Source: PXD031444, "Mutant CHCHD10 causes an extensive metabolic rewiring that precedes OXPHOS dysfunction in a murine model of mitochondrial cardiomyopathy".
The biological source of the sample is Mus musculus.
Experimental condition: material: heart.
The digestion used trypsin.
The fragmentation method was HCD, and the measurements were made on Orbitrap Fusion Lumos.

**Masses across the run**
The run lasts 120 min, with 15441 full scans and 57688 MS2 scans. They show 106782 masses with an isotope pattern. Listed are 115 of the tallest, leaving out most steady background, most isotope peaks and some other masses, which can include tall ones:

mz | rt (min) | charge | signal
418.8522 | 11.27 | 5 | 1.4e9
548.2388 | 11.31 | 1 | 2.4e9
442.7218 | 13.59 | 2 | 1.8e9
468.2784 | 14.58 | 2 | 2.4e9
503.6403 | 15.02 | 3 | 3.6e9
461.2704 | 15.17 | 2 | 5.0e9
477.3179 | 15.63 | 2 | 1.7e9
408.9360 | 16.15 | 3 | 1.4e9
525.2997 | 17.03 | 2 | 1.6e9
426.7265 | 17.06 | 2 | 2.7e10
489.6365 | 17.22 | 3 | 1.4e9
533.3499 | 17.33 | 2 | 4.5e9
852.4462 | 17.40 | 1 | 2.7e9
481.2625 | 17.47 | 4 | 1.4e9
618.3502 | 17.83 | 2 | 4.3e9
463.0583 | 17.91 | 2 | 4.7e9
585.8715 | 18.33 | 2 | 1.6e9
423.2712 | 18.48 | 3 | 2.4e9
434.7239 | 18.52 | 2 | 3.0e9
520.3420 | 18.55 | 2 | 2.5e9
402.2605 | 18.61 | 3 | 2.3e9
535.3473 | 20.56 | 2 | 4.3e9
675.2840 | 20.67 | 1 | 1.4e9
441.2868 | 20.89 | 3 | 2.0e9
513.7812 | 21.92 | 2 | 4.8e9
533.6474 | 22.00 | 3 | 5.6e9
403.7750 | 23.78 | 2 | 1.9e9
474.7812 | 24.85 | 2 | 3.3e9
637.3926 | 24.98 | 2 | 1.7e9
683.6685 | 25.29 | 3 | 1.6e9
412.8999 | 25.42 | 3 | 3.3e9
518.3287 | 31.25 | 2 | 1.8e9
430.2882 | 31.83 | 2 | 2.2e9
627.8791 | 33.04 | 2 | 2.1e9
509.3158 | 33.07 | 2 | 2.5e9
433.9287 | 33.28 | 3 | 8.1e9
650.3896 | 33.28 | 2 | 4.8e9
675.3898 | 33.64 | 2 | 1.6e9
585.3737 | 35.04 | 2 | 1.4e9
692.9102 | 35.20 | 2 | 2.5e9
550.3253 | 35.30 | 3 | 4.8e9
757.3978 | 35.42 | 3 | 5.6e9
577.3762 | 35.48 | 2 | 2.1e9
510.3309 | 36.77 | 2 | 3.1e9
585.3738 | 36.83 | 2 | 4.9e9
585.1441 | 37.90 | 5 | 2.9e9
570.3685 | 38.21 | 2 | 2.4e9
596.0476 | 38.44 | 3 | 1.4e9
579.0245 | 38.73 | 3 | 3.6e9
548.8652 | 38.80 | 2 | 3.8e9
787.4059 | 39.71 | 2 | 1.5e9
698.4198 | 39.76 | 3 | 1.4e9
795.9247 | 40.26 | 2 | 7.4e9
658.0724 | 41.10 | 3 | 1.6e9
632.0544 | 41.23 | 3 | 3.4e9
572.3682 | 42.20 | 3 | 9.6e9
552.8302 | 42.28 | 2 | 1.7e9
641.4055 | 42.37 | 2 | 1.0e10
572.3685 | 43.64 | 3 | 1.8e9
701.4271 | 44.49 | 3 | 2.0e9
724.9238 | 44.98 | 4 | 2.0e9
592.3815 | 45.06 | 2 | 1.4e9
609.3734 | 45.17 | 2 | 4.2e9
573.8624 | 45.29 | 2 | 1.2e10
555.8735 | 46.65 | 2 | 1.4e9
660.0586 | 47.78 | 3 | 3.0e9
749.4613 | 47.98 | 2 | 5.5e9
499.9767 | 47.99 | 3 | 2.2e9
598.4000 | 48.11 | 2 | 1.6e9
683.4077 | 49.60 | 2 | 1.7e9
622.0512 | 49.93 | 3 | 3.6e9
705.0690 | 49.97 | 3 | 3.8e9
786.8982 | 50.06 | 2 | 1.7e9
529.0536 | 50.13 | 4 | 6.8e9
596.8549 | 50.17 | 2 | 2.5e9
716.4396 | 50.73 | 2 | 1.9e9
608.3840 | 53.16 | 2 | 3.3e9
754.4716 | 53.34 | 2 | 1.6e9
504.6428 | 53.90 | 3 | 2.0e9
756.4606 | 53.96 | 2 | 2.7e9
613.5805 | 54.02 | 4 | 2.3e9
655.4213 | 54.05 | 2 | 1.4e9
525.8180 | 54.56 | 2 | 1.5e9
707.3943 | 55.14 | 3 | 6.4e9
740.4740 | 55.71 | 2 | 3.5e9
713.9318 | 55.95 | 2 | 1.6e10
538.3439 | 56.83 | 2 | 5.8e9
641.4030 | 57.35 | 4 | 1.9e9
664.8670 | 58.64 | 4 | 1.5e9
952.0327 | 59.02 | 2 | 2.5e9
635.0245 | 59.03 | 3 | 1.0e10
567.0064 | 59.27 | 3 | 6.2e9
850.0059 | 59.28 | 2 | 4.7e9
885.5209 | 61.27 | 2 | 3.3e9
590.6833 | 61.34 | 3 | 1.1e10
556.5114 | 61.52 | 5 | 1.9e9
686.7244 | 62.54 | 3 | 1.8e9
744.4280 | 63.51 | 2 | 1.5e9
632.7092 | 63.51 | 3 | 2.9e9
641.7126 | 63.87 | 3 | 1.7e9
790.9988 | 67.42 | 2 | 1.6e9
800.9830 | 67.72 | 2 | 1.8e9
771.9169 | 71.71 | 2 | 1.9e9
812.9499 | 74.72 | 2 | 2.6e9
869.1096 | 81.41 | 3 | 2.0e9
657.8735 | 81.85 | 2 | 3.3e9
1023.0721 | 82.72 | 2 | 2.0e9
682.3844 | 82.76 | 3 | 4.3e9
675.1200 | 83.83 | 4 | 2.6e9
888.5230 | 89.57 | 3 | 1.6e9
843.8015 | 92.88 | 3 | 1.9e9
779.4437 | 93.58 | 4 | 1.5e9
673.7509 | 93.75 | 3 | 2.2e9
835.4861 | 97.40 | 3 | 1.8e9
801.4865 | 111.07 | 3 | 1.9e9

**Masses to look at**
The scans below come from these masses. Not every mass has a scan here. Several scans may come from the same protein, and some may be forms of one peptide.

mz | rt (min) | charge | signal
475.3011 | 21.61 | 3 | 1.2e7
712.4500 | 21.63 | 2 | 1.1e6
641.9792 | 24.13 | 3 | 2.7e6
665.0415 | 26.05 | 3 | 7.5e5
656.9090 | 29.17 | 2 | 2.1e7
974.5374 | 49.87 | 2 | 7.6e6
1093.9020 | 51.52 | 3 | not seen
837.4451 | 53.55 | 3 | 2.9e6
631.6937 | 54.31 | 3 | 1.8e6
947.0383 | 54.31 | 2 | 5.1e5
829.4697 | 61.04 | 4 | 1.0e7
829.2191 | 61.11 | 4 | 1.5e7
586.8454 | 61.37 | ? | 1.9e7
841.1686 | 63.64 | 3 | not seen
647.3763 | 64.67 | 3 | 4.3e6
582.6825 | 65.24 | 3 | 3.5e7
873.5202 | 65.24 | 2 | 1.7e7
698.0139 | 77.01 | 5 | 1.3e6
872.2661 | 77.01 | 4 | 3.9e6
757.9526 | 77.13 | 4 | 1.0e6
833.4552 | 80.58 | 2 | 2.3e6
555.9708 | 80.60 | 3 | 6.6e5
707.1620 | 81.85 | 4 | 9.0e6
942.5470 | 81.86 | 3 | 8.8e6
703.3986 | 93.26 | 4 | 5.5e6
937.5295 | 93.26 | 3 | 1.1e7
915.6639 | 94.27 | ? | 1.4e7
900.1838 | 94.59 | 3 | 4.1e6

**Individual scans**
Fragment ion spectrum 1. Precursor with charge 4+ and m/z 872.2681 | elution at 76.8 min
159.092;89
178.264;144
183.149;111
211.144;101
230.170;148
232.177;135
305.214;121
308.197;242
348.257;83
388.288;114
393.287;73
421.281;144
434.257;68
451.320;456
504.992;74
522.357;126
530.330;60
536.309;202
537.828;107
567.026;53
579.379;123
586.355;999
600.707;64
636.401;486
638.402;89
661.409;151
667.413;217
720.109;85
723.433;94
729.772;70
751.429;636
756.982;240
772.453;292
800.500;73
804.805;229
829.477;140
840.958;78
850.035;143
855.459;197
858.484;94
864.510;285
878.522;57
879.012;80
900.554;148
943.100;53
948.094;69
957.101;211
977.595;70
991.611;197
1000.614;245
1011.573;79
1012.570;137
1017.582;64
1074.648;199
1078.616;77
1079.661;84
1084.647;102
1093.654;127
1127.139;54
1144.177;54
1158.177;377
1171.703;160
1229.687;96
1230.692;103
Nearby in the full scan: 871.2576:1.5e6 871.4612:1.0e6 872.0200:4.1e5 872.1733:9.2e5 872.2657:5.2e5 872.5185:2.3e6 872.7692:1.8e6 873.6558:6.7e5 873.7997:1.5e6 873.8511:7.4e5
Interpreted peaks: 451.320 [y1] | 522.357 [y2] | 579.379 [y3] | 636.401 [y4] | 751.429 [y5] | 864.510 [y6] | 977.595 [y7] | 1074.648 [y8] | 537.828 [y8²⁺] | 1171.703 [y9] | 586.355 [y9²⁺] | 434.257 [b1] | 756.982 [b5²⁺] | 504.992 [b5³⁺] | 800.500 [b6²⁺] | 850.035 [b7²⁺] | 567.026 [b7³⁺] | 900.554 [b8²⁺] | 600.707 [b8³⁺] | 957.101 [b9²⁺] | 638.402 [b9³⁺] | 1000.614 [b10²⁺] | 667.413 [b10³⁺] | 1093.654 [b11²⁺] | 1158.177 [b12²⁺] | 772.453 [b12³⁺] | 804.805 [b13³⁺] | 948.094 [b9-H2O²⁺] | 991.611 [b10-H2O²⁺] | 1084.647 [b11-H2O²⁺] | 183.149 [internal-PL-CO] | 211.144 [internal-PL] | 308.197 [internal-PPL] | 421.281 [internal-PPLI] | 536.309 [internal-PPLID] | 159.092 [immonium W] | 305.214 [intact tag]
Call: (tmtpro)-EVK(tmtpro)K(tmtpro)DSVTLSWEPPLIDGGAK(tmtpro)
Match probability: 0.99
Other possibilities: none found
Protein: Titin (Ttn, A2ASS6)

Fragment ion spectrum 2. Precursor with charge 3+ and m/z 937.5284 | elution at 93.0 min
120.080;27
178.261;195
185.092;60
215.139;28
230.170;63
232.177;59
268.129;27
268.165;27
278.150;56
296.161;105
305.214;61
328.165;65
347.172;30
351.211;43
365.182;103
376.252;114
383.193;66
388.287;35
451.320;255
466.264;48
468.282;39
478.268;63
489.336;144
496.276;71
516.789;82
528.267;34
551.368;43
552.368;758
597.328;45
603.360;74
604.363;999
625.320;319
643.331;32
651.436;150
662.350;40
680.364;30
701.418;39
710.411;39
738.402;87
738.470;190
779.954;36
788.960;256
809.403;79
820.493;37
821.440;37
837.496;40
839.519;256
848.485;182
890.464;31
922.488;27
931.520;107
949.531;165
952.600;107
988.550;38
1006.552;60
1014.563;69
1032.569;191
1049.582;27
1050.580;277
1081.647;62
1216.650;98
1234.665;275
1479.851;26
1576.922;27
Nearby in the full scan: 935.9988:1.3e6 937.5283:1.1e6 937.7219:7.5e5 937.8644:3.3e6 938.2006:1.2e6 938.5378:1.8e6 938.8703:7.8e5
Interpreted peaks: 451.320 [y1] | 552.368 [y2] | 651.436 [y3] | 738.470 [y4] | 839.519 [y5] | 952.600 [y6] | 1081.647 [y7] | 1479.851 [y11] | 1576.922 [y12] | 788.960 [y12²⁺] | 931.520 [y15²⁺] | 376.252 [b1] | 489.336 [b2] | 604.363 [b3] | 701.418 [b4] | 848.485 [b5] | 949.531 [b6] | 1050.580 [b7] | 1234.665 [b9] | 779.954 [y12-H2O²⁺] | 1032.569 [b7-H2O] | 1216.650 [b9-H2O] | 820.493 [a5] | 185.092 [internal-PS] | 215.139 [internal-IT] | 278.150 [internal-PPT-H2O] | 296.161 [internal-PPT] | 383.193 [internal-TPSP] | 496.276 [internal-PPTSL] | 528.267 [internal-PTSLE] | 625.320 [internal-PPTSLE] | 120.080 [immonium F] | 305.214 [intact tag]
Call: (tmtpro)-ALDPFTTPSPPTSLEITSVTK(tmtpro)
Match probability: 0.99
Other possibilities: none found
Protein: Titin (Ttn, A2ASS6)

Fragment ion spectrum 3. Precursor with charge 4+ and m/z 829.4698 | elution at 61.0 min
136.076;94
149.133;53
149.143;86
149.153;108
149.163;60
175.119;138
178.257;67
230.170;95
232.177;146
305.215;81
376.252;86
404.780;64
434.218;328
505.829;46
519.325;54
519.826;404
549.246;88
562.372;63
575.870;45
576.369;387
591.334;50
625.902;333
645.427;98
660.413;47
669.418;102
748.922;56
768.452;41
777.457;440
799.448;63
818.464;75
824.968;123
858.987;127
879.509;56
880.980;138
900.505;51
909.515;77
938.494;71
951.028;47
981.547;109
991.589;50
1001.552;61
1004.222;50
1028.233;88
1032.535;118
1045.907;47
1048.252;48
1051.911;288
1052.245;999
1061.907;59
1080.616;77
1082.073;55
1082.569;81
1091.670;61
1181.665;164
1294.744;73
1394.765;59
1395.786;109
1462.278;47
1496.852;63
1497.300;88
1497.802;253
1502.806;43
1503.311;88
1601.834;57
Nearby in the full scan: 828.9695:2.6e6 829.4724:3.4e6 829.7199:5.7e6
Interpreted peaks: 175.119 [y1] | 434.218 [y3] | 549.246 [y4] | 981.547 [y5] | 1080.616 [y6] | 1181.665 [y7] | 591.334 [y7²⁺] | 1294.744 [y8] | 1395.786 [y9] | 1496.852 [y10] | 748.922 [y10²⁺] | 799.448 [y11²⁺] | 880.980 [y12²⁺] | 938.494 [y13²⁺] | 1032.535 [y15²⁺] | 1082.073 [y16²⁺] | 376.252 [b1] | 404.780 [b2²⁺] | 519.826 [b4²⁺] | 576.369 [b5²⁺] | 625.902 [b6²⁺] | 669.418 [b7²⁺] | 777.457 [b9²⁺] | 858.987 [b10²⁺] | 909.515 [b11²⁺] | 660.413 [b7-H2O²⁺] | 768.452 [b9-H2O²⁺] | 900.505 [b11-H2O²⁺] | 951.028 [b12-H2O²⁺] | 1001.552 [b13-H2O²⁺] | 824.968 [precursor-NH3⁴⁺] | 136.076 [immonium Y] | 305.215 [intact tag] | 1082.569 [y16²⁺ iso1]
Call: (tmtpro)-AK(tmtpro)TEIVSTDYTTTLTVK(tmtpro)DC(cam)VR selected as M+1
Match probability: 0.99
Other possibilities: none found
Protein: Titin (Ttn, A2ASS6)

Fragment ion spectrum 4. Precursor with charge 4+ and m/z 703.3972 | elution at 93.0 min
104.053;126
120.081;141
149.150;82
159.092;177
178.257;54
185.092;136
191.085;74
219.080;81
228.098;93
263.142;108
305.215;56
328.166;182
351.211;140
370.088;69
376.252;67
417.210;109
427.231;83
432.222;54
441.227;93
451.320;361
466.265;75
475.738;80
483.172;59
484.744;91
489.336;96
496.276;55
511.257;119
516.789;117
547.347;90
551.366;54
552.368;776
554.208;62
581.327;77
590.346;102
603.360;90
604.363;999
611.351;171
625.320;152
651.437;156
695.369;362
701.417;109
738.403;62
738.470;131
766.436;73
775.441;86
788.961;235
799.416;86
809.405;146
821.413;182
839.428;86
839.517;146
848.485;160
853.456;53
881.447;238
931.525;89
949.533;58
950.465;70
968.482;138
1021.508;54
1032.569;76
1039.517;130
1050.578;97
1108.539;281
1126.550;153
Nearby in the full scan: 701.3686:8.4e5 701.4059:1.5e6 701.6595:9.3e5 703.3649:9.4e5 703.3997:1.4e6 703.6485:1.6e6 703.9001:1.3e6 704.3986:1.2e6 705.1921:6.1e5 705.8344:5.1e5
Same neutral mass as scan 2, in a different charge state and at about the same time. Shared peaks include that scan's b7, y1, y2, y3, y4, y5, y12²⁺ and y15²⁺.
Interpreted peaks: 451.320 [y1] | 552.368 [y2] | 651.437 [y3] | 738.470 [y4] | 839.517 [y5] | 788.961 [y12²⁺] | 931.525 [y15²⁺] | 376.252 [b1] | 489.336 [b2] | 604.363 [b3] | 701.417 [b4] | 848.485 [b5] | 949.533 [b6] | 1050.578 [b7] | 1032.569 [b7-H2O] | 185.092 [internal-PS] | 496.276 [internal-PPTSL] | 625.320 [internal-PPTSLE] | 120.081 [immonium F] | 305.215 [intact tag]
Call: (tmtpro)-ALDPFTTPSPPTSLEITSVTK(tmtpro)
Match probability: 0.99
Other possibilities: none found
Protein: Titin (Ttn, A2ASS6)

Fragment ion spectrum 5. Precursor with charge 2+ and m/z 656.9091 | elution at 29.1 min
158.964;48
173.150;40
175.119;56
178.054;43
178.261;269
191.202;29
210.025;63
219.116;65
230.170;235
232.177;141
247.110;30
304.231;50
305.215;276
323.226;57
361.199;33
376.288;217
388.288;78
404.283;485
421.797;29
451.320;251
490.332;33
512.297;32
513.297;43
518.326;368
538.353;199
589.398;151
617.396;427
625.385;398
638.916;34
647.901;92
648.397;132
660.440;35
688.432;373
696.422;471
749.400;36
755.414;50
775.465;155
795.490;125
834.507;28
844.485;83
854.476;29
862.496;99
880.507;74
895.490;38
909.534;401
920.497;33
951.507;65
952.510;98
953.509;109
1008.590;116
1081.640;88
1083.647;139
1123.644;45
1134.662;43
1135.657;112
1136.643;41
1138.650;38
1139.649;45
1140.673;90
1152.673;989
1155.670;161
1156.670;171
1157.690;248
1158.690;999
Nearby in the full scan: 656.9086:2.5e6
Interpreted peaks: 451.320 [y1] | 538.353 [y2] | 625.385 [y3] | 696.422 [y4] | 795.490 [y5] | 909.534 [y6] | 404.283 [b1] | 518.326 [b2] | 617.396 [b3] | 688.432 [b4] | 775.465 [b5] | 862.496 [b6] | 844.485 [b6-H2O] | 376.288 [a1] | 490.332 [a2] | 589.398 [a3] | 660.440 [a4] | 834.507 [a6] | 647.901 [precursor-H2O²⁺] | 648.397 [precursor-NH3²⁺] | 305.215 [intact tag]
Call: (tmtpro)-VNVASSK(tmtpro)
Match probability: 0.99
Other possibilities: none found
Protein: Titin (Ttn, A2ASS6)

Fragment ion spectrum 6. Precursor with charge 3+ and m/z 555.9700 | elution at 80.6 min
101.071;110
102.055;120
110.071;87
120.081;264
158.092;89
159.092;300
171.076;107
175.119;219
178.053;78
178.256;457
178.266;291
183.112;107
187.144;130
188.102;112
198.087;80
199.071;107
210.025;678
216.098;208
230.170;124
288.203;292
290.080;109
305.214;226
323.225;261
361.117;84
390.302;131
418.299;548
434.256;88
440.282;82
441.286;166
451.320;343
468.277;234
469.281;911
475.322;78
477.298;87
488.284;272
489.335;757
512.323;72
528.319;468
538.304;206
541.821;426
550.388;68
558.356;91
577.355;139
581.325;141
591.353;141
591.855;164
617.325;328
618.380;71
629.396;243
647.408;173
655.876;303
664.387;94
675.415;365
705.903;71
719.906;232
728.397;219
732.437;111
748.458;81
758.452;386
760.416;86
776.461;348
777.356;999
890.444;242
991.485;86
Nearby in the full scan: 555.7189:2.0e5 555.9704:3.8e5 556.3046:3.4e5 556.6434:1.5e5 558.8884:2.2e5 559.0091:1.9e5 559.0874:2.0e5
Interpreted peaks: 175.119 [y1] | 288.203 [y2] | 488.284 [y4] | 617.325 [y5] | 777.356 [y6] | 890.444 [y7] | 991.485 [y8] | 418.299 [b1] | 489.335 [b2] | 675.415 [b3] | 776.461 [b4] | 158.092 [y1-NH3] | 758.452 [b4-H2O] | 390.302 [a1] | 361.117 [internal-C(cam)EA] | 102.055 [immonium E] | 159.092 [immonium W] | 305.214 [intact tag]
Call: (tmtpro)-LAWTIC(cam)EAELR
Match probability: 0.99
Other possibilities: none found
Protein: Titin (Ttn, A2ASS6)

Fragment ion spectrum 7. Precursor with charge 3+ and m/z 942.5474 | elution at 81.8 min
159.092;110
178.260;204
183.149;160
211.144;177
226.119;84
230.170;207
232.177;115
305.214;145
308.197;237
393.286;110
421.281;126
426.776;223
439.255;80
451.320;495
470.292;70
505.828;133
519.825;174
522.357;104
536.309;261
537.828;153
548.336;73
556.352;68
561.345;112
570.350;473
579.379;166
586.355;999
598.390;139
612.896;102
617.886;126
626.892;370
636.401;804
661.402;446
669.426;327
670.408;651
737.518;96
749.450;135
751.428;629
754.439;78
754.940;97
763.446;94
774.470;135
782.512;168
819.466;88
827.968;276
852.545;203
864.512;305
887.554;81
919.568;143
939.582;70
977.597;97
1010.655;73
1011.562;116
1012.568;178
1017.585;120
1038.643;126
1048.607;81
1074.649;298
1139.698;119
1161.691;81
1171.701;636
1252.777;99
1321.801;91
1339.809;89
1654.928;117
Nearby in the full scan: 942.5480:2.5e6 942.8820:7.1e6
Against scan 1, this peptide measures about 660.42 Da lighter. The peaks in common include scan 1's y4, y5, y6, y7, y8, y8²⁺, y9 and y9²⁺. Shifted by that mass, divided by the ion's charge: scan 1's b5²⁺ to 426.776 (b2²⁺ here), b6²⁺ to 470.292 (b3²⁺ here), b7²⁺ to 519.825 (b4²⁺ here), b8²⁺ to 570.350 (b5²⁺ here), b9²⁺ to 626.892 (b6²⁺ here).
Interpreted peaks: 451.320 [y1] | 522.357 [y2] | 579.379 [y3] | 636.401 [y4] | 751.428 [y5] | 864.512 [y6] | 977.597 [y7] | 1074.649 [y8] | 537.828 [y8²⁺] | 1171.701 [y9] | 586.355 [y9²⁺] | 737.518 [b1] | 852.545 [b2] | 426.776 [b2²⁺] | 939.582 [b3] | 470.292 [b3²⁺] | 1038.643 [b4] | 519.825 [b4²⁺] | 1139.698 [b5] | 570.350 [b5²⁺] | 1252.777 [b6] | 626.892 [b6²⁺] | 1339.809 [b7] | 670.408 [b7²⁺] | 763.446 [b8²⁺] | 1654.928 [b9] | 827.968 [b9²⁺] | 561.345 [b5-H2O²⁺] | 617.886 [b6-H2O²⁺] | 1321.801 [b7-H2O] | 661.402 [b7-H2O²⁺] | 754.439 [b8-H2O²⁺] | 754.940 [b8-NH3²⁺] | 1010.655 [a4] | 183.149 [internal-PL-CO] | 211.144 [internal-PL] | 308.197 [internal-PPL] | 421.281 [internal-PPLI] | 439.255 [internal-PLID] | 536.309 [internal-PPLID] | 159.092 [immonium W] | 305.214 [intact tag]
Call: (tmtpro)-K(tmtpro)DSVTLSWEPPLIDGGAK(tmtpro)
Match probability: 0.99
Other possibilities: none found
Protein: Titin (Ttn, A2ASS6)

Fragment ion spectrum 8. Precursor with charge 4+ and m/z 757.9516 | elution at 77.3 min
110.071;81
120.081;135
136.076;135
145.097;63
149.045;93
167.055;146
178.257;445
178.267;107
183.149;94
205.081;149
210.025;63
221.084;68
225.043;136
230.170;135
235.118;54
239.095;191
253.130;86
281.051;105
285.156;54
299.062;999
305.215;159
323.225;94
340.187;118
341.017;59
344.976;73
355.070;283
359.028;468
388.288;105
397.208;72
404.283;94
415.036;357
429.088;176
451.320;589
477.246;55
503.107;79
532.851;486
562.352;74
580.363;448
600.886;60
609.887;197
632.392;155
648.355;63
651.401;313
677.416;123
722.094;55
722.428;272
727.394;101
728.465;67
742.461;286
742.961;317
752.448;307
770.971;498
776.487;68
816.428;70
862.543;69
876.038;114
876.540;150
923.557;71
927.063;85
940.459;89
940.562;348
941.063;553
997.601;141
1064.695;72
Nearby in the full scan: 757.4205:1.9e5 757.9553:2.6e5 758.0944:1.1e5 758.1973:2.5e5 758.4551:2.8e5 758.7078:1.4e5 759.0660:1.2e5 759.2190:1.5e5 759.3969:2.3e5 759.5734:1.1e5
Interpreted peaks: 451.320 [y1] | 580.363 [y2] | 651.401 [y3] | 752.448 [y4] | 404.283 [b1] | 632.392 [b3] | 1064.695 [b4] | 532.851 [b4²⁺] | 609.887 [b6²⁺] | 742.461 [b9²⁺] | 770.971 [b10²⁺] | 876.038 [b12²⁺] | 940.562 [b13²⁺] | 562.352 [y2-H2O] | 600.886 [b6-H2O²⁺] | 285.156 [internal-ING] | 340.187 [internal-PLE] | 397.208 [internal-GPLE] | 477.246 [internal-PGPPAG] | 305.215 [intact tag] | 742.961 [b9²⁺ iso1] | 876.540 [b12²⁺ iso1] | 941.063 [b13²⁺ iso1]
Call: (tmtpro)-VLDK(tmtpro)PGPPAGPLEINGLTAEK(tmtpro)
Match probability: 0.99
Other possibilities: none found
Protein: Titin (Ttn, A2ASS6)

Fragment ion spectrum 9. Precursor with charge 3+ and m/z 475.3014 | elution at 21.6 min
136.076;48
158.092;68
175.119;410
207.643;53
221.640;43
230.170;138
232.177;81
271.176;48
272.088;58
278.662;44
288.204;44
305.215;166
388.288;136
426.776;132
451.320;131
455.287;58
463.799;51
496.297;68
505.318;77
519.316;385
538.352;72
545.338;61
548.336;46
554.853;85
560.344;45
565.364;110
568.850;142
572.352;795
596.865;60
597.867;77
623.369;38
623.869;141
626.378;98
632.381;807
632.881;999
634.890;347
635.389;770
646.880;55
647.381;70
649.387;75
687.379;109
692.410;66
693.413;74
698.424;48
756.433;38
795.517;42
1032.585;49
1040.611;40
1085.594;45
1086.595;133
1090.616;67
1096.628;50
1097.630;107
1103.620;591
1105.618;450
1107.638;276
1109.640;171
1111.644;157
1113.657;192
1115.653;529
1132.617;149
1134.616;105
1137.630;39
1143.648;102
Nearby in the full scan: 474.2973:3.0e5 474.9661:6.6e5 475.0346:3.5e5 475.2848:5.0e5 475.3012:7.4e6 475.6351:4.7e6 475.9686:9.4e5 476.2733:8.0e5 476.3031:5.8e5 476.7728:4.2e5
Interpreted peaks: 175.119 [y1] | 288.204 [y2] | 572.352 [y5] | 687.379 [y6] | 426.776 [b2²⁺] | 455.287 [b3²⁺] | 519.316 [b4²⁺] | 568.850 [b5²⁺] | 158.092 [y1-NH3] | 271.176 [y2-NH3] | 305.215 [intact tag]
Call: (tmtpro)-K(tmtpro)DGQVLR
Match probability: 0.99
Other possibilities: none found
Protein: Titin (Ttn, A2ASS6)

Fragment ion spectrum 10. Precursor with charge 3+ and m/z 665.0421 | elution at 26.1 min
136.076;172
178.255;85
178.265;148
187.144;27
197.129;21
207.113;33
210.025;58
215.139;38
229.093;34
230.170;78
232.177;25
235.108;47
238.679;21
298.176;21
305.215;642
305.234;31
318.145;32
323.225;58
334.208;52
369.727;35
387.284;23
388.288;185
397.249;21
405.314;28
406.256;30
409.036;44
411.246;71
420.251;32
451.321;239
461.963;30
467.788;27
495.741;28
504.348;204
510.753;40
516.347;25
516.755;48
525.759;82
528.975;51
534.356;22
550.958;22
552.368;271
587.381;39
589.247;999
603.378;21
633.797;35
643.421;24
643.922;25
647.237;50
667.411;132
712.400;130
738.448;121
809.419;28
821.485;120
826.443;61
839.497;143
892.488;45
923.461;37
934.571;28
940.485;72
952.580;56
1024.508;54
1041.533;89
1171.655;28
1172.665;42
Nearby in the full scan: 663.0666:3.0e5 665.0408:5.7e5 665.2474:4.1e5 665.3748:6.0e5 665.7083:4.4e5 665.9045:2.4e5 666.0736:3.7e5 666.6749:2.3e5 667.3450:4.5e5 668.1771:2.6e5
Interpreted peaks: 451.321 [y1] | 552.368 [y2] | 712.400 [y3] | 826.443 [y4] | 940.485 [y5] | 1041.533 [y6] | 504.348 [b2] | 667.411 [b3] | 334.208 [b3²⁺] | 738.448 [b4] | 369.727 [b4²⁺] | 839.497 [b5] | 420.251 [b5²⁺] | 952.580 [b6] | 534.356 [y2-H2O] | 809.419 [y4-NH3] | 923.461 [y5-NH3] | 1024.508 [y6-NH3] | 821.485 [b5-H2O] | 411.246 [b5-H2O²⁺] | 934.571 [b6-H2O] | 467.788 [b6-H2O²⁺] | 405.314 [a1] | 187.144 [internal-TI-CO] | 197.129 [internal-TI-H2O] | 207.113 [internal-AY-CO] | 215.139 [internal-TI] | 229.093 [internal-NN] | 235.108 [internal-AY] | 136.076 [immonium Y] | 305.215 [intact tag]
Call: K(tmtpro)AYATITNNC(cam)TK(tmtpro)
Match probability: 0.85
Other possibilities: (tmtpro)-KAYATITNNC(cam)TK(tmtpro), probability 0.15
The site of the modification is ambiguous.
Protein: Titin (Ttn, A2ASS6)

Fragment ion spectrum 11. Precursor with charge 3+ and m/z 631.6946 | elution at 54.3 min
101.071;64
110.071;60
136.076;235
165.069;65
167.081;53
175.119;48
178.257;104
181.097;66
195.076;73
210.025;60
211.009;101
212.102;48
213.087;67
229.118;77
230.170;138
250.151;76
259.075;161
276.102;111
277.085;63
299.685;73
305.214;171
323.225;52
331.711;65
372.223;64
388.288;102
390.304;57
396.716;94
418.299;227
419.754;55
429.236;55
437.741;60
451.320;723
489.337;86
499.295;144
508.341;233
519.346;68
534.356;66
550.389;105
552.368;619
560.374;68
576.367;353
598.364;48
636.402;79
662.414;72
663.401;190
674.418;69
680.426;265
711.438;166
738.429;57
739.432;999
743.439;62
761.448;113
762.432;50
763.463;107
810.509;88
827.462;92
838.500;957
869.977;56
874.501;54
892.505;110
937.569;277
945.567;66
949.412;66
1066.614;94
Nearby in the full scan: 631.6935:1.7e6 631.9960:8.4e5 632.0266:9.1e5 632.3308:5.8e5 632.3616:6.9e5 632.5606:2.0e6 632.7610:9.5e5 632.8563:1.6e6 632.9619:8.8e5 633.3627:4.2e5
Interpreted peaks: 451.320 [y1] | 552.368 [y2] | 680.426 [y3] | 827.462 [y4] | 418.299 [b1] | 519.346 [b2] | 576.367 [b3] | 739.432 [b4] | 838.500 [b5] | 937.569 [b6] | 1066.614 [b7] | 534.356 [y2-H2O] | 662.414 [y3-H2O] | 663.401 [y3-NH3] | 331.711 [y3-H2O²⁺] | 763.463 [y4-CH4SO] | 892.505 [y5-CH4SO] | 390.304 [a1] | 711.438 [a4] | 810.509 [a5] | 229.118 [internal-VE] | 259.075 [internal-EM(ox)-H2O] | 276.102 [internal-M(ox)Q] | 277.085 [internal-EM(ox)] | 101.071 [immonium Q] | 136.076 [immonium Y] | 305.214 [intact tag]
Call: (tmtpro)-ITGYVVEM(ox)QTK(tmtpro)
Match probability: 0.99
Other possibilities: none found
Protein: Titin (Ttn, A2ASS6)

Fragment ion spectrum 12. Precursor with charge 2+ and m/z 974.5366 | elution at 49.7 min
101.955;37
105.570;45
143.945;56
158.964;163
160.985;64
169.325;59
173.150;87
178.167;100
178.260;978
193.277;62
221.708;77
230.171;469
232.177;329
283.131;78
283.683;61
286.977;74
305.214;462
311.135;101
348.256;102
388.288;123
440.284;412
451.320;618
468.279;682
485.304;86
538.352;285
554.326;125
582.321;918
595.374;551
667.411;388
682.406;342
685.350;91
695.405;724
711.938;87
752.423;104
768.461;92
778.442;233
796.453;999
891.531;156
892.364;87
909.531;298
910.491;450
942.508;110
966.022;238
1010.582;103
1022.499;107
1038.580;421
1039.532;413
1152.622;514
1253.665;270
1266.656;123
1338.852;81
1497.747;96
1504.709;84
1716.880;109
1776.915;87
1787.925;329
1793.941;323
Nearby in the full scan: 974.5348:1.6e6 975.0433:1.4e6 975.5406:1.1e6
Interpreted peaks: 451.320 [y1] | 538.352 [y2] | 595.374 [y3] | 682.406 [y4] | 910.491 [y6] | 1039.532 [y7] | 1253.665 [y9] | 468.279 [b1] | 582.321 [b2] | 695.405 [b3] | 796.453 [b4] | 909.531 [b5] | 1038.580 [b6] | 1152.622 [b7] | 1266.656 [b8] | 1497.747 [b11] | 1022.499 [y7-NH3] | 778.442 [b4-H2O] | 891.531 [b5-H2O] | 440.284 [a1] | 554.326 [a2] | 667.411 [a3] | 768.461 [a4] | 1010.582 [a6] | 966.022 [precursor-NH3²⁺] | 305.214 [intact tag]
Call: (tmtpro)-YNLTLENNSGSK(tmtpro)
Match probability: 0.99
Other possibilities: none found
Protein: Titin (Ttn, A2ASS6)

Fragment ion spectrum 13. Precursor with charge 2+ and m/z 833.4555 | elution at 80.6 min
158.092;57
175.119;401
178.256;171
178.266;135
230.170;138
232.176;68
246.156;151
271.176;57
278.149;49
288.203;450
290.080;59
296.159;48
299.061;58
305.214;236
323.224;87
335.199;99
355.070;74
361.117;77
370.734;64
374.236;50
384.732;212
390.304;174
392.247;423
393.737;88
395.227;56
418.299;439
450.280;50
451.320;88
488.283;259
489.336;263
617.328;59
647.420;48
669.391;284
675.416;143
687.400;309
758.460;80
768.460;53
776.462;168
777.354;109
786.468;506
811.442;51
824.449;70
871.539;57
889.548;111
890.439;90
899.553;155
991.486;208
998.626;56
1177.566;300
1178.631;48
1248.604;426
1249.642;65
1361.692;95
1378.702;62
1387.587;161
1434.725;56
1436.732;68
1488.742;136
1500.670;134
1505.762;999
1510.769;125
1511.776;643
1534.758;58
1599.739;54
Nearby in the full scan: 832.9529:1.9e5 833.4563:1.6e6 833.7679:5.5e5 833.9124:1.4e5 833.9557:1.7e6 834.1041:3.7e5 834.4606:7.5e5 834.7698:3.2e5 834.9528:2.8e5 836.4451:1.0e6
The same neutral mass as scan 6, in a different charge state and at about the same time. Shared peaks include that scan's b4, y1, y2, y4, y5, y6, y7 and y8.
Interpreted peaks: 175.119 [y1] | 288.203 [y2] | 488.283 [y4] | 617.328 [y5] | 777.354 [y6] | 890.439 [y7] | 991.486 [y8] | 1177.566 [y9] | 1248.604 [y10] | 418.299 [b1] | 489.336 [b2] | 675.416 [b3] | 776.462 [b4] | 889.548 [b5] | 1378.702 [b9] | 158.092 [y1-NH3] | 271.176 [y2-NH3] | 871.539 [b5-H2O] | 390.304 [a1] | 647.420 [a3] | 824.449 [precursor-H2O²⁺] | 361.117 [internal-C(cam)EA] | 305.214 [intact tag]
Call: (tmtpro)-LAWTIC(cam)EAELR
Match probability: 0.99
Other possibilities: none found
Protein: Titin (Ttn, A2ASS6)

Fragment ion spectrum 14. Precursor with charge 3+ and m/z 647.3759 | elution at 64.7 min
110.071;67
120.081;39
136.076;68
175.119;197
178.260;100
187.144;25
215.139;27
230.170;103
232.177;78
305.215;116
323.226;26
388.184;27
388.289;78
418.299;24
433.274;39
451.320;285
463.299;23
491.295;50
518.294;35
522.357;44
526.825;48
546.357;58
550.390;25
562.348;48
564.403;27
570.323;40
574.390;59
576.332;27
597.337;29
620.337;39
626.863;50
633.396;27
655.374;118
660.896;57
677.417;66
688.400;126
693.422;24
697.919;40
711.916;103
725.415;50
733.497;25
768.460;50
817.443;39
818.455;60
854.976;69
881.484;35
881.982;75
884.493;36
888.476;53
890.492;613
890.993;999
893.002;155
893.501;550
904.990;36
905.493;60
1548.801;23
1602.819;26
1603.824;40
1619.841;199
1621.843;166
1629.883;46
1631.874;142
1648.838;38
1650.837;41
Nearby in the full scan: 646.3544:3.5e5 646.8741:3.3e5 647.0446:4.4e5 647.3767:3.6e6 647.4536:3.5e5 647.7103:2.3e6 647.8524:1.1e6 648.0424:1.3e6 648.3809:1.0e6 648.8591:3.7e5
Interpreted peaks: 175.119 [y1] | 518.294 [y4] | 688.400 [y6] | 817.443 [y7] | 888.476 [y8] | 660.896 [y9²⁺] | 725.415 [y10²⁺] | 491.295 [b1] | 620.337 [b2] | 526.825 [b3²⁺] | 562.348 [b4²⁺] | 626.863 [b5²⁺] | 655.374 [b6²⁺] | 711.916 [b7²⁺] | 768.460 [b8²⁺] | 388.184 [y3-NH3] | 463.299 [a1] | 305.215 [intact tag]
Call: (tmtpro)-WEK(tmtpro)AEGILTER
Match probability: 0.99
Other possibilities: none found
Protein: Titin (Ttn, A2ASS6)

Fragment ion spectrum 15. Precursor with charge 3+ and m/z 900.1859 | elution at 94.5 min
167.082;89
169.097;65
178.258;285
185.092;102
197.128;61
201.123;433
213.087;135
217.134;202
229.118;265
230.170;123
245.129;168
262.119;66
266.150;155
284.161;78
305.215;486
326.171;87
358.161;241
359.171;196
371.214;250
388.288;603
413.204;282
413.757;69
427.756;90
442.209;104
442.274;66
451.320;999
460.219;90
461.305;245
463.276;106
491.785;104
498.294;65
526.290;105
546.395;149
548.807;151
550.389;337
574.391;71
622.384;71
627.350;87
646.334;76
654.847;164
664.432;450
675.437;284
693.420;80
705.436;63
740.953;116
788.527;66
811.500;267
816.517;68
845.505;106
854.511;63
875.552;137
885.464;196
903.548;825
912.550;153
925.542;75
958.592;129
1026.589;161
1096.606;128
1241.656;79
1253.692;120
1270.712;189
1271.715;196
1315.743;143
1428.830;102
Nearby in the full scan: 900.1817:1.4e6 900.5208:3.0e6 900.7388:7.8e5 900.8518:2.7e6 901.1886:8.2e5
Interpreted peaks: 451.320 [y1] | 550.389 [y2] | 664.432 [y3] | 811.500 [y4] | 912.550 [y5] | 1026.589 [y6] | 1270.712 [y8] | 229.118 [b2] | 358.161 [b3] | 903.548 [b5] | 1315.743 [b9] | 1428.830 [b10] | 1253.692 [y8-NH3] | 627.350 [y8-NH3²⁺] | 201.123 [a2] | 875.552 [a5] | 167.082 [internal-PS-H2O] | 185.092 [internal-PS] | 217.134 [internal-PF-CO] | 245.129 [internal-PF] | 262.119 [internal-FN] | 266.150 [internal-PSV-H2O] | 284.161 [internal-PSV] | 359.171 [internal-PFN] | 413.204 [internal-PSVE] | 460.219 [internal-PFNT] | 526.290 [internal-PSVEL] | 546.395 [internal-IK(tmtpro)] | 675.437 [internal-EIK(tmtpro)] | 305.215 [intact tag] | 1271.715 [y8 iso1]
Call: DIEIK(tmtpro)PSVELPFNTFNVK(tmtpro)
Match probability: 0.99
Other possibilities: none found
Protein: Titin (Ttn, A2ASS6)

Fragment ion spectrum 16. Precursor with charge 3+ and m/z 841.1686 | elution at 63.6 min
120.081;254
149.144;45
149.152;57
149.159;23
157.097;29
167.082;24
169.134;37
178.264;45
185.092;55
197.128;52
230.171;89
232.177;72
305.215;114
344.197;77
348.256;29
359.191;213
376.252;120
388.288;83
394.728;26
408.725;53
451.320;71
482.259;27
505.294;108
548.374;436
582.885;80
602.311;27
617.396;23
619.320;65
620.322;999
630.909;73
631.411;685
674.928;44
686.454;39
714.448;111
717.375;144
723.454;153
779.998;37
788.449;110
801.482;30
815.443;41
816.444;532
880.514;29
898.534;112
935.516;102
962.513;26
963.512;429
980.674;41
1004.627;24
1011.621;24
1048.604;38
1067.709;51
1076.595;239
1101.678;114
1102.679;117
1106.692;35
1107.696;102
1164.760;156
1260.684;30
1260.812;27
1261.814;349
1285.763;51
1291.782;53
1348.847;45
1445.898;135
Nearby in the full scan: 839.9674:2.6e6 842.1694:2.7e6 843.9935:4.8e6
Interpreted peaks: 451.320 [y1] | 548.374 [y2] | 980.674 [y3] | 1067.709 [y4] | 1164.760 [y5] | 582.885 [y5²⁺] | 1261.814 [y6] | 631.411 [y6²⁺] | 1348.847 [y7] | 674.928 [y7²⁺] | 1445.898 [y8] | 723.454 [y8²⁺] | 779.998 [y9²⁺] | 376.252 [b1] | 505.294 [b2] | 620.322 [b3] | 717.375 [b4] | 816.444 [b5] | 963.512 [b6] | 1076.595 [b7] | 1260.684 [b9] | 714.448 [y8-H2O²⁺] | 602.311 [b3-H2O] | 348.256 [a1] | 788.449 [a5] | 935.516 [a6] | 1048.604 [a7] | 157.097 [internal-PS-CO] | 167.082 [internal-PS-H2O] | 169.134 [internal-PV-CO] | 185.092 [internal-PS] | 197.128 [internal-PV] | 344.197 [internal-PVF] | 617.396 [internal-PSK(tmtpro)] | 898.534 [internal-PSPPSK(tmtpro)] | 120.081 [immonium F] | 305.215 [intact tag]
Call: (tmtpro)-AEDPVFLPSPPSK(tmtpro)PK(tmtpro)
Match probability: 0.99
Other possibilities: none found
Protein: Titin (Ttn, A2ASS6)

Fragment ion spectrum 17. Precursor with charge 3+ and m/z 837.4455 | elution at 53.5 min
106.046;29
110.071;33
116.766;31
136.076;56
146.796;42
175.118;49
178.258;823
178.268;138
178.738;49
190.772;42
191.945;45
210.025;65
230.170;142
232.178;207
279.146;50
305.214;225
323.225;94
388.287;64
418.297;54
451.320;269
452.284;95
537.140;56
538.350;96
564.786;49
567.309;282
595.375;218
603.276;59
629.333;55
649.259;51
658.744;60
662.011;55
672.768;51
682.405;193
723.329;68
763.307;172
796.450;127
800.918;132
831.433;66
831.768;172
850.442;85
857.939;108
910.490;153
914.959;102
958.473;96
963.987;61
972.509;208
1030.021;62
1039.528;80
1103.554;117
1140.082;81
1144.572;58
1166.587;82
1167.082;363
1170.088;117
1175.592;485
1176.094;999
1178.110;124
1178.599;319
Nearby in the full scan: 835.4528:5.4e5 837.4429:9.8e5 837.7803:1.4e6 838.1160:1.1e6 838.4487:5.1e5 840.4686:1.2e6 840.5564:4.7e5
Against scan 12, this peptide measures about 562.26 Da heavier. Shared peaks include that scan's y1, y2, y3, y4, y6 and y7. Moved by the same mass: that scan's b2 to 1144.572 (b7 here).
Interpreted peaks: 451.320 [y1] | 538.350 [y2] | 595.375 [y3] | 682.405 [y4] | 796.450 [y5] | 910.490 [y6] | 1039.528 [y7] | 972.509 [y15²⁺] | 1030.021 [y16²⁺] | 452.284 [b1] | 567.309 [b2] | 1144.572 [b7] | 629.333 [b8²⁺] | 800.918 [b11²⁺] | 857.939 [b12²⁺] | 914.959 [b13²⁺] | 958.473 [b14²⁺] | 963.987 [y15-NH3²⁺] | 850.442 [b5-NH3] | 831.433 [precursor-H2O³⁺] | 831.768 [precursor-NH3³⁺] | 136.076 [immonium Y] | 305.214 [intact tag]
Call: (tmtpro)-FDSGRYNLTLENNSGSK(tmtpro)
Match probability: 0.99
Other possibilities: none found
Protein: Titin (Ttn, A2ASS6)

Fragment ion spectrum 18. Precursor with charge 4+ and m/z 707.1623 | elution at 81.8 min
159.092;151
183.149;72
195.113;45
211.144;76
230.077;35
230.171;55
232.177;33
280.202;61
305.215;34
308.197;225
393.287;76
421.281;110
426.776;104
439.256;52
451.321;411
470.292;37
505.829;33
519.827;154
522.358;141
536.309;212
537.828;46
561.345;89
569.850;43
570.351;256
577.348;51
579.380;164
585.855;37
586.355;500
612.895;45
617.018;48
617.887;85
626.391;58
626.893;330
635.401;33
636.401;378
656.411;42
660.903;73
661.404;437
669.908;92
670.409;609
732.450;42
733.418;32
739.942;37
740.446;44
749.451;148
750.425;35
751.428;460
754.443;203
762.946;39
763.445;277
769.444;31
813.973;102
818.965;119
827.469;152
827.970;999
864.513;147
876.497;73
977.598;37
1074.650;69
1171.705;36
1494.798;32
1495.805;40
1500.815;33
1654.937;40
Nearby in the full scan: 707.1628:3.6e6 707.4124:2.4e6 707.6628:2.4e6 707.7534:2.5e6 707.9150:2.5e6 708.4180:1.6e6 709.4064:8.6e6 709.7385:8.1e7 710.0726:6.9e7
The same neutral mass as scan 7, at another charge and at about the same time. Shared peaks include that scan's y4, y5, y6, y7, y8, y8²⁺, y9 and y9²⁺.
Interpreted peaks: 451.321 [y1] | 522.358 [y2] | 579.380 [y3] | 636.401 [y4] | 751.428 [y5] | 864.513 [y6] | 977.598 [y7] | 1074.650 [y8] | 537.828 [y8²⁺] | 1171.705 [y9] | 586.355 [y9²⁺] | 426.776 [b2²⁺] | 470.292 [b3²⁺] | 519.827 [b4²⁺] | 570.351 [b5²⁺] | 626.893 [b6²⁺] | 670.409 [b7²⁺] | 763.445 [b8²⁺] | 1654.937 [b9] | 827.970 [b9²⁺] | 876.497 [b10²⁺] | 733.418 [y5-H2O] | 577.348 [y9-H2O²⁺] | 561.345 [b5-H2O²⁺] | 617.887 [b6-H2O²⁺] | 661.404 [b7-H2O²⁺] | 754.443 [b8-H2O²⁺] | 818.965 [b9-H2O²⁺] | 183.149 [internal-PL-CO] | 195.113 [internal-PP] | 211.144 [internal-PL] | 230.077 [internal-DGG] | 308.197 [internal-PPL] | 421.281 [internal-PPLI] | 439.256 [internal-PLID] | 536.309 [internal-PPLID] | 159.092 [immonium W] | 305.215 [intact tag]
Call: (tmtpro)-K(tmtpro)DSVTLSWEPPLIDGGAK(tmtpro)
Match probability: 0.99
Other possibilities: none found
Protein: Titin (Ttn, A2ASS6)

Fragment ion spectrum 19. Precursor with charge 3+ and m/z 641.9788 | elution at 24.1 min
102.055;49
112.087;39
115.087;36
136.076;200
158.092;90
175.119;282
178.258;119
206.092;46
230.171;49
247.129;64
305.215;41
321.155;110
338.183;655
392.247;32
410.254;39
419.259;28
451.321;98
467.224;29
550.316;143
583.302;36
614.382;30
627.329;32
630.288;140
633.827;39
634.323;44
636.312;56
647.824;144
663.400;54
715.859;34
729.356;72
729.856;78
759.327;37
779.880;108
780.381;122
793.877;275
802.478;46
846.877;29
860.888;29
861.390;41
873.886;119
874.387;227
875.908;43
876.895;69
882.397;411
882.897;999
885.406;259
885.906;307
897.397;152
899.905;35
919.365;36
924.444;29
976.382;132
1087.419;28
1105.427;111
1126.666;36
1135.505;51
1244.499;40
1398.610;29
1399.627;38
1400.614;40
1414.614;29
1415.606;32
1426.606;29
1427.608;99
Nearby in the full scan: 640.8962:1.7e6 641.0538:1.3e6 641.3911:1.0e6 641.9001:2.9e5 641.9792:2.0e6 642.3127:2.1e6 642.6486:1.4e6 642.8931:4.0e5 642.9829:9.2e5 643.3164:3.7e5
Interpreted peaks: 175.119 [y1] | 338.183 [y2] | 467.224 [y3] | 630.288 [y4] | 759.327 [y5] | 919.365 [y6] | 976.382 [y7] | 1105.427 [y8] | 392.247 [b1] | 550.316 [b3] | 663.400 [b4] | 410.254 [b5²⁺] | 583.302 [b8²⁺] | 647.824 [b9²⁺] | 729.356 [b10²⁺] | 793.877 [b11²⁺] | 158.092 [y1-NH3] | 321.155 [y2-NH3] | 1087.419 [y8-H2O] | 1244.499 [y9-NH3] | 1414.614 [y11-NH3] | 802.478 [b5-NH3] | 102.055 [immonium E] | 112.087 [immonium R-NH3] | 136.076 [immonium Y] | 305.215 [intact tag] | 729.856 [b10²⁺ iso1] | 1415.606 [y11-NH3 iso1]
Call: (tmtpro)-STGLREGC(cam)EYEYR
Match probability: 0.99
Other possibilities: none found
Protein: Titin (Ttn, A2ASS6)

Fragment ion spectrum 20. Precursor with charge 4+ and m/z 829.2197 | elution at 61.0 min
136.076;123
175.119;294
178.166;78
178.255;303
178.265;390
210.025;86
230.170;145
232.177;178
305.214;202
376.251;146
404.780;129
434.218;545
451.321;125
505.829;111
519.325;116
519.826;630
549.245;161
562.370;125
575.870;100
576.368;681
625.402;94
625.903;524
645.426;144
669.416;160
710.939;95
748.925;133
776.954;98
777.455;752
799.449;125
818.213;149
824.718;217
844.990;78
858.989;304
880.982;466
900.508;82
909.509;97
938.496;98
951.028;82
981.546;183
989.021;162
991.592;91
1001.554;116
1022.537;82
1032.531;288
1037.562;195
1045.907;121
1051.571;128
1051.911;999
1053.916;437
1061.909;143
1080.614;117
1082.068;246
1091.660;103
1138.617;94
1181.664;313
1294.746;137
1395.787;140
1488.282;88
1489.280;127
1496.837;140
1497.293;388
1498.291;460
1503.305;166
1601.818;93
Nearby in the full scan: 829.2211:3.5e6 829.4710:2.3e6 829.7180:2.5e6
Interpreted peaks: 175.119 [y1] | 434.218 [y3] | 549.245 [y4] | 981.546 [y5] | 1080.614 [y6] | 1181.664 [y7] | 1294.746 [y8] | 1395.787 [y9] | 1496.837 [y10] | 748.925 [y10²⁺] | 799.449 [y11²⁺] | 880.982 [y12²⁺] | 938.496 [y13²⁺] | 989.021 [y14²⁺] | 1032.531 [y15²⁺] | 1082.068 [y16²⁺] | 1138.617 [y17²⁺] | 376.251 [b1] | 404.780 [b2²⁺] | 519.826 [b4²⁺] | 576.368 [b5²⁺] | 625.903 [b6²⁺] | 669.416 [b7²⁺] | 777.455 [b9²⁺] | 858.989 [b10²⁺] | 909.509 [b11²⁺] | 710.939 [b8-H2O²⁺] | 900.508 [b11-H2O²⁺] | 951.028 [b12-H2O²⁺] | 1001.554 [b13-H2O²⁺] | 824.718 [precursor-H2O⁴⁺] | 136.076 [immonium Y] | 305.214 [intact tag]
Call: (tmtpro)-AK(tmtpro)TEIVSTDYTTTLTVK(tmtpro)DC(cam)VR
Match probability: 0.99
Other possibilities: none found
Protein: Titin (Ttn, A2ASS6)

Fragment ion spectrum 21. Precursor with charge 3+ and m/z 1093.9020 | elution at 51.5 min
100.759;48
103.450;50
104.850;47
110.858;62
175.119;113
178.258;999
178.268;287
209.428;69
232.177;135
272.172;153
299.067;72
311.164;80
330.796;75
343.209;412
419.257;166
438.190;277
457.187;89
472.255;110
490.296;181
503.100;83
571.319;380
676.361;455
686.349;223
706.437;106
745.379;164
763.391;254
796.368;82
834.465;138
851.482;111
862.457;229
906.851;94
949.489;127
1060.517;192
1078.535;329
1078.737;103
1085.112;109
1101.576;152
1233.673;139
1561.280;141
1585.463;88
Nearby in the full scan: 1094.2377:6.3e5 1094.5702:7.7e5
Interpreted peaks: 175.119 [y1] | 272.172 [y2] | 343.209 [y3] | 472.255 [y4] | 571.319 [y5] | 686.349 [y6] | 1233.673 [y8] | 1101.576 [y18²⁺] | 419.257 [b1] | 490.296 [b2] | 676.361 [b4] | 763.391 [b5] | 862.457 [b6] | 949.489 [b7] | 1078.535 [b8] | 745.379 [b5-H2O] | 1060.517 [b8-H2O] | 834.465 [a6]
Call: (tmtpro)-NAADSVSEPSESTGPITVK(tmtpro)DDVEAPR
Match probability: 0.99
Other possibilities: none found
Protein: Titin (Ttn, A2ASS6)

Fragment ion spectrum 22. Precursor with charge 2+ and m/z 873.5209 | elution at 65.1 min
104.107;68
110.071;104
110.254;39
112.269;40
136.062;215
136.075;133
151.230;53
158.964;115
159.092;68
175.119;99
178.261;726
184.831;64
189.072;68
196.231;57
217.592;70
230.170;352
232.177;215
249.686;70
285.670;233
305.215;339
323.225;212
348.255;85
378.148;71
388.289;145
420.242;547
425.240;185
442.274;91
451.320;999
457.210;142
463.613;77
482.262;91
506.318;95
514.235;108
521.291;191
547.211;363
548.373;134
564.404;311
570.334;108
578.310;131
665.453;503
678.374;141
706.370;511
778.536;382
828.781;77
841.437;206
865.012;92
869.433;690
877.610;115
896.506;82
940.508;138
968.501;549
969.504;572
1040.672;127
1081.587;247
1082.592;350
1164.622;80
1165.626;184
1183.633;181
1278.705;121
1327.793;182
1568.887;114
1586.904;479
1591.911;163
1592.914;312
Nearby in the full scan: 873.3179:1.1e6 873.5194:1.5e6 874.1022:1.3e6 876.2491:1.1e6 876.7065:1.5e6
Interpreted peaks: 451.320 [y1] | 564.404 [y2] | 665.453 [y3] | 778.536 [y4] | 877.610 [y5] | 1040.672 [y6] | 420.242 [b1] | 521.291 [b2] | 578.310 [b3] | 706.370 [b4] | 869.433 [b5] | 968.501 [b6] | 1081.587 [b7] | 1164.622 [b8-H2O] | 678.374 [a4] | 841.437 [a5] | 940.508 [a6] | 865.012 [precursor-NH3²⁺] | 136.075 [immonium Y] | 305.215 [intact tag] | 969.504 [b6 iso1]
Call: (tmtpro)-DTGQYVLTLK(tmtpro)
Match probability: 0.99
Other possibilities: none found
Protein: Titin (Ttn, A2ASS6)

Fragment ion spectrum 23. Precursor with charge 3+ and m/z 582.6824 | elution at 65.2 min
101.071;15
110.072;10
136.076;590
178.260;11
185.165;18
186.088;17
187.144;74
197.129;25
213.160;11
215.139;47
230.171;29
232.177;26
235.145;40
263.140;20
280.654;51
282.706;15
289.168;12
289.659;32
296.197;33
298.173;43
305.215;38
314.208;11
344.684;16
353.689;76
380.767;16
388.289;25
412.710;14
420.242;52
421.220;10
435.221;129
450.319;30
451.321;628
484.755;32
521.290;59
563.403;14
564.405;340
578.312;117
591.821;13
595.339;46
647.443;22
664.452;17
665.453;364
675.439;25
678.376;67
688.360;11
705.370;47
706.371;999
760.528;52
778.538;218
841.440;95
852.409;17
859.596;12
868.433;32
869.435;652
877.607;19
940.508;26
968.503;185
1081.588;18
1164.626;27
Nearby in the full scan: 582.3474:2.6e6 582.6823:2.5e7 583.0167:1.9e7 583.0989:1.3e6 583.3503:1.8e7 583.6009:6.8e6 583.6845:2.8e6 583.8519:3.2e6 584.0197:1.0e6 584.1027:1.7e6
Same neutral mass as scan 22, at another charge and at about the same time. The peaks in common include that scan's b5, b6, b7, y1, y2, y3, y4 and y5.
Interpreted peaks: 451.321 [y1] | 564.405 [y2] | 282.706 [y2²⁺] | 665.453 [y3] | 778.538 [y4] | 877.607 [y5] | 420.242 [b1] | 521.290 [b2] | 578.312 [b3] | 706.371 [b4] | 869.435 [b5] | 968.503 [b6] | 1081.588 [b7] | 647.443 [y3-H2O] | 760.528 [y4-H2O] | 380.767 [y4-H2O²⁺] | 859.596 [y5-H2O] | 688.360 [b4-H2O] | 852.409 [b5-NH3] | 1164.626 [b8-H2O] | 678.376 [a4] | 841.440 [a5] | 940.508 [a6] | 185.165 [internal-VL-CO] | 186.088 [internal-GQ] | 187.144 [internal-LT-CO] | 197.129 [internal-LT-H2O] | 213.160 [internal-VL] | 215.139 [internal-LT] | 235.145 [internal-YV-CO] | 263.140 [internal-YV] | 296.197 [internal-VLT-H2O] | 314.208 [internal-VLT] | 101.071 [immonium Q] | 136.076 [immonium Y] | 305.215 [intact tag]
Call: (tmtpro)-DTGQYVLTLK(tmtpro)
Match probability: 0.99
Other possibilities: none found
Protein: Titin (Ttn, A2ASS6)

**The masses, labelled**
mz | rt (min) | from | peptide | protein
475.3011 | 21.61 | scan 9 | (tmtpro)-K(tmtpro)DGQVLR | Ttn
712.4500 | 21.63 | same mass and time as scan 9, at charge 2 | (tmtpro)-K(tmtpro)DGQVLR | Ttn
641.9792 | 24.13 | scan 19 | (tmtpro)-STGLREGC(cam)EYEYR | Ttn
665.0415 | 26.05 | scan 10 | K(tmtpro)AYATITNNC(cam)TK(tmtpro) (site uncertain) | Ttn
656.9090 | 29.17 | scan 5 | (tmtpro)-VNVASSK(tmtpro) | Ttn
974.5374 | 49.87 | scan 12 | (tmtpro)-YNLTLENNSGSK(tmtpro) | Ttn
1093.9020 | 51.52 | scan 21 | (tmtpro)-NAADSVSEPSESTGPITVK(tmtpro)DDVEAPR | Ttn
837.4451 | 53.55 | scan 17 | (tmtpro)-FDSGRYNLTLENNSGSK(tmtpro) | Ttn
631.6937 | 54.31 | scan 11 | (tmtpro)-ITGYVVEM(ox)QTK(tmtpro) | Ttn
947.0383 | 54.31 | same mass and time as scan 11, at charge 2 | (tmtpro)-ITGYVVEM(ox)QTK(tmtpro) | Ttn
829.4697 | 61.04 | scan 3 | (tmtpro)-AK(tmtpro)TEIVSTDYTTTLTVK(tmtpro)DC(cam)VR selected as M+1 | Ttn
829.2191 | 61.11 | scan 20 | (tmtpro)-AK(tmtpro)TEIVSTDYTTTLTVK(tmtpro)DC(cam)VR | Ttn
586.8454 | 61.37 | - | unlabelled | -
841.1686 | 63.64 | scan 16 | (tmtpro)-AEDPVFLPSPPSK(tmtpro)PK(tmtpro) | Ttn
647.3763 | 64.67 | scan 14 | (tmtpro)-WEK(tmtpro)AEGILTER | Ttn
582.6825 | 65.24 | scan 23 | (tmtpro)-DTGQYVLTLK(tmtpro) | Ttn
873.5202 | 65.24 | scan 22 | (tmtpro)-DTGQYVLTLK(tmtpro) | Ttn
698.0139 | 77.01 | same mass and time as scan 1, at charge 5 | (tmtpro)-EVK(tmtpro)K(tmtpro)DSVTLSWEPPLIDGGAK(tmtpro) | Ttn
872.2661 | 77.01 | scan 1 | (tmtpro)-EVK(tmtpro)K(tmtpro)DSVTLSWEPPLIDGGAK(tmtpro) | Ttn
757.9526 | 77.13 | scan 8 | (tmtpro)-VLDK(tmtpro)PGPPAGPLEINGLTAEK(tmtpro) | Ttn
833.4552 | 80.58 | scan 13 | (tmtpro)-LAWTIC(cam)EAELR | Ttn
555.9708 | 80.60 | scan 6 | (tmtpro)-LAWTIC(cam)EAELR | Ttn
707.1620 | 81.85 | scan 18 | (tmtpro)-K(tmtpro)DSVTLSWEPPLIDGGAK(tmtpro) | Ttn
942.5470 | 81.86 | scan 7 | (tmtpro)-K(tmtpro)DSVTLSWEPPLIDGGAK(tmtpro) | Ttn
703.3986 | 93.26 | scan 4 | (tmtpro)-ALDPFTTPSPPTSLEITSVTK(tmtpro) | Ttn
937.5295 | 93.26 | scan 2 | (tmtpro)-ALDPFTTPSPPTSLEITSVTK(tmtpro) | Ttn
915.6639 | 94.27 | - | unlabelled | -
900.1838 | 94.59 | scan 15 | DIEIK(tmtpro)PSVELPFNTFNVK(tmtpro) | Ttn

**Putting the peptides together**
- Scans 1, 2, 3, 4, 5, 6, 7, 8, 9, 10, 11, 12, 13, 14, 15, 16, 17, 18, 19, 20, 21, 22 and 23: 18 peptides of Titin (Ttn, A2ASS6). These scans cover residues 26930-26940, 26960-26976, 26998-27018, 27032-27043, 27116-27126, 27179-27196, 27219-27225, 27230-27236, 27552-27577, 27623-27643, 27645-27654, 27668-27688, 27717-27727, 27765-27785, 27833-27845 and 27866-27880 of its 35213 residues.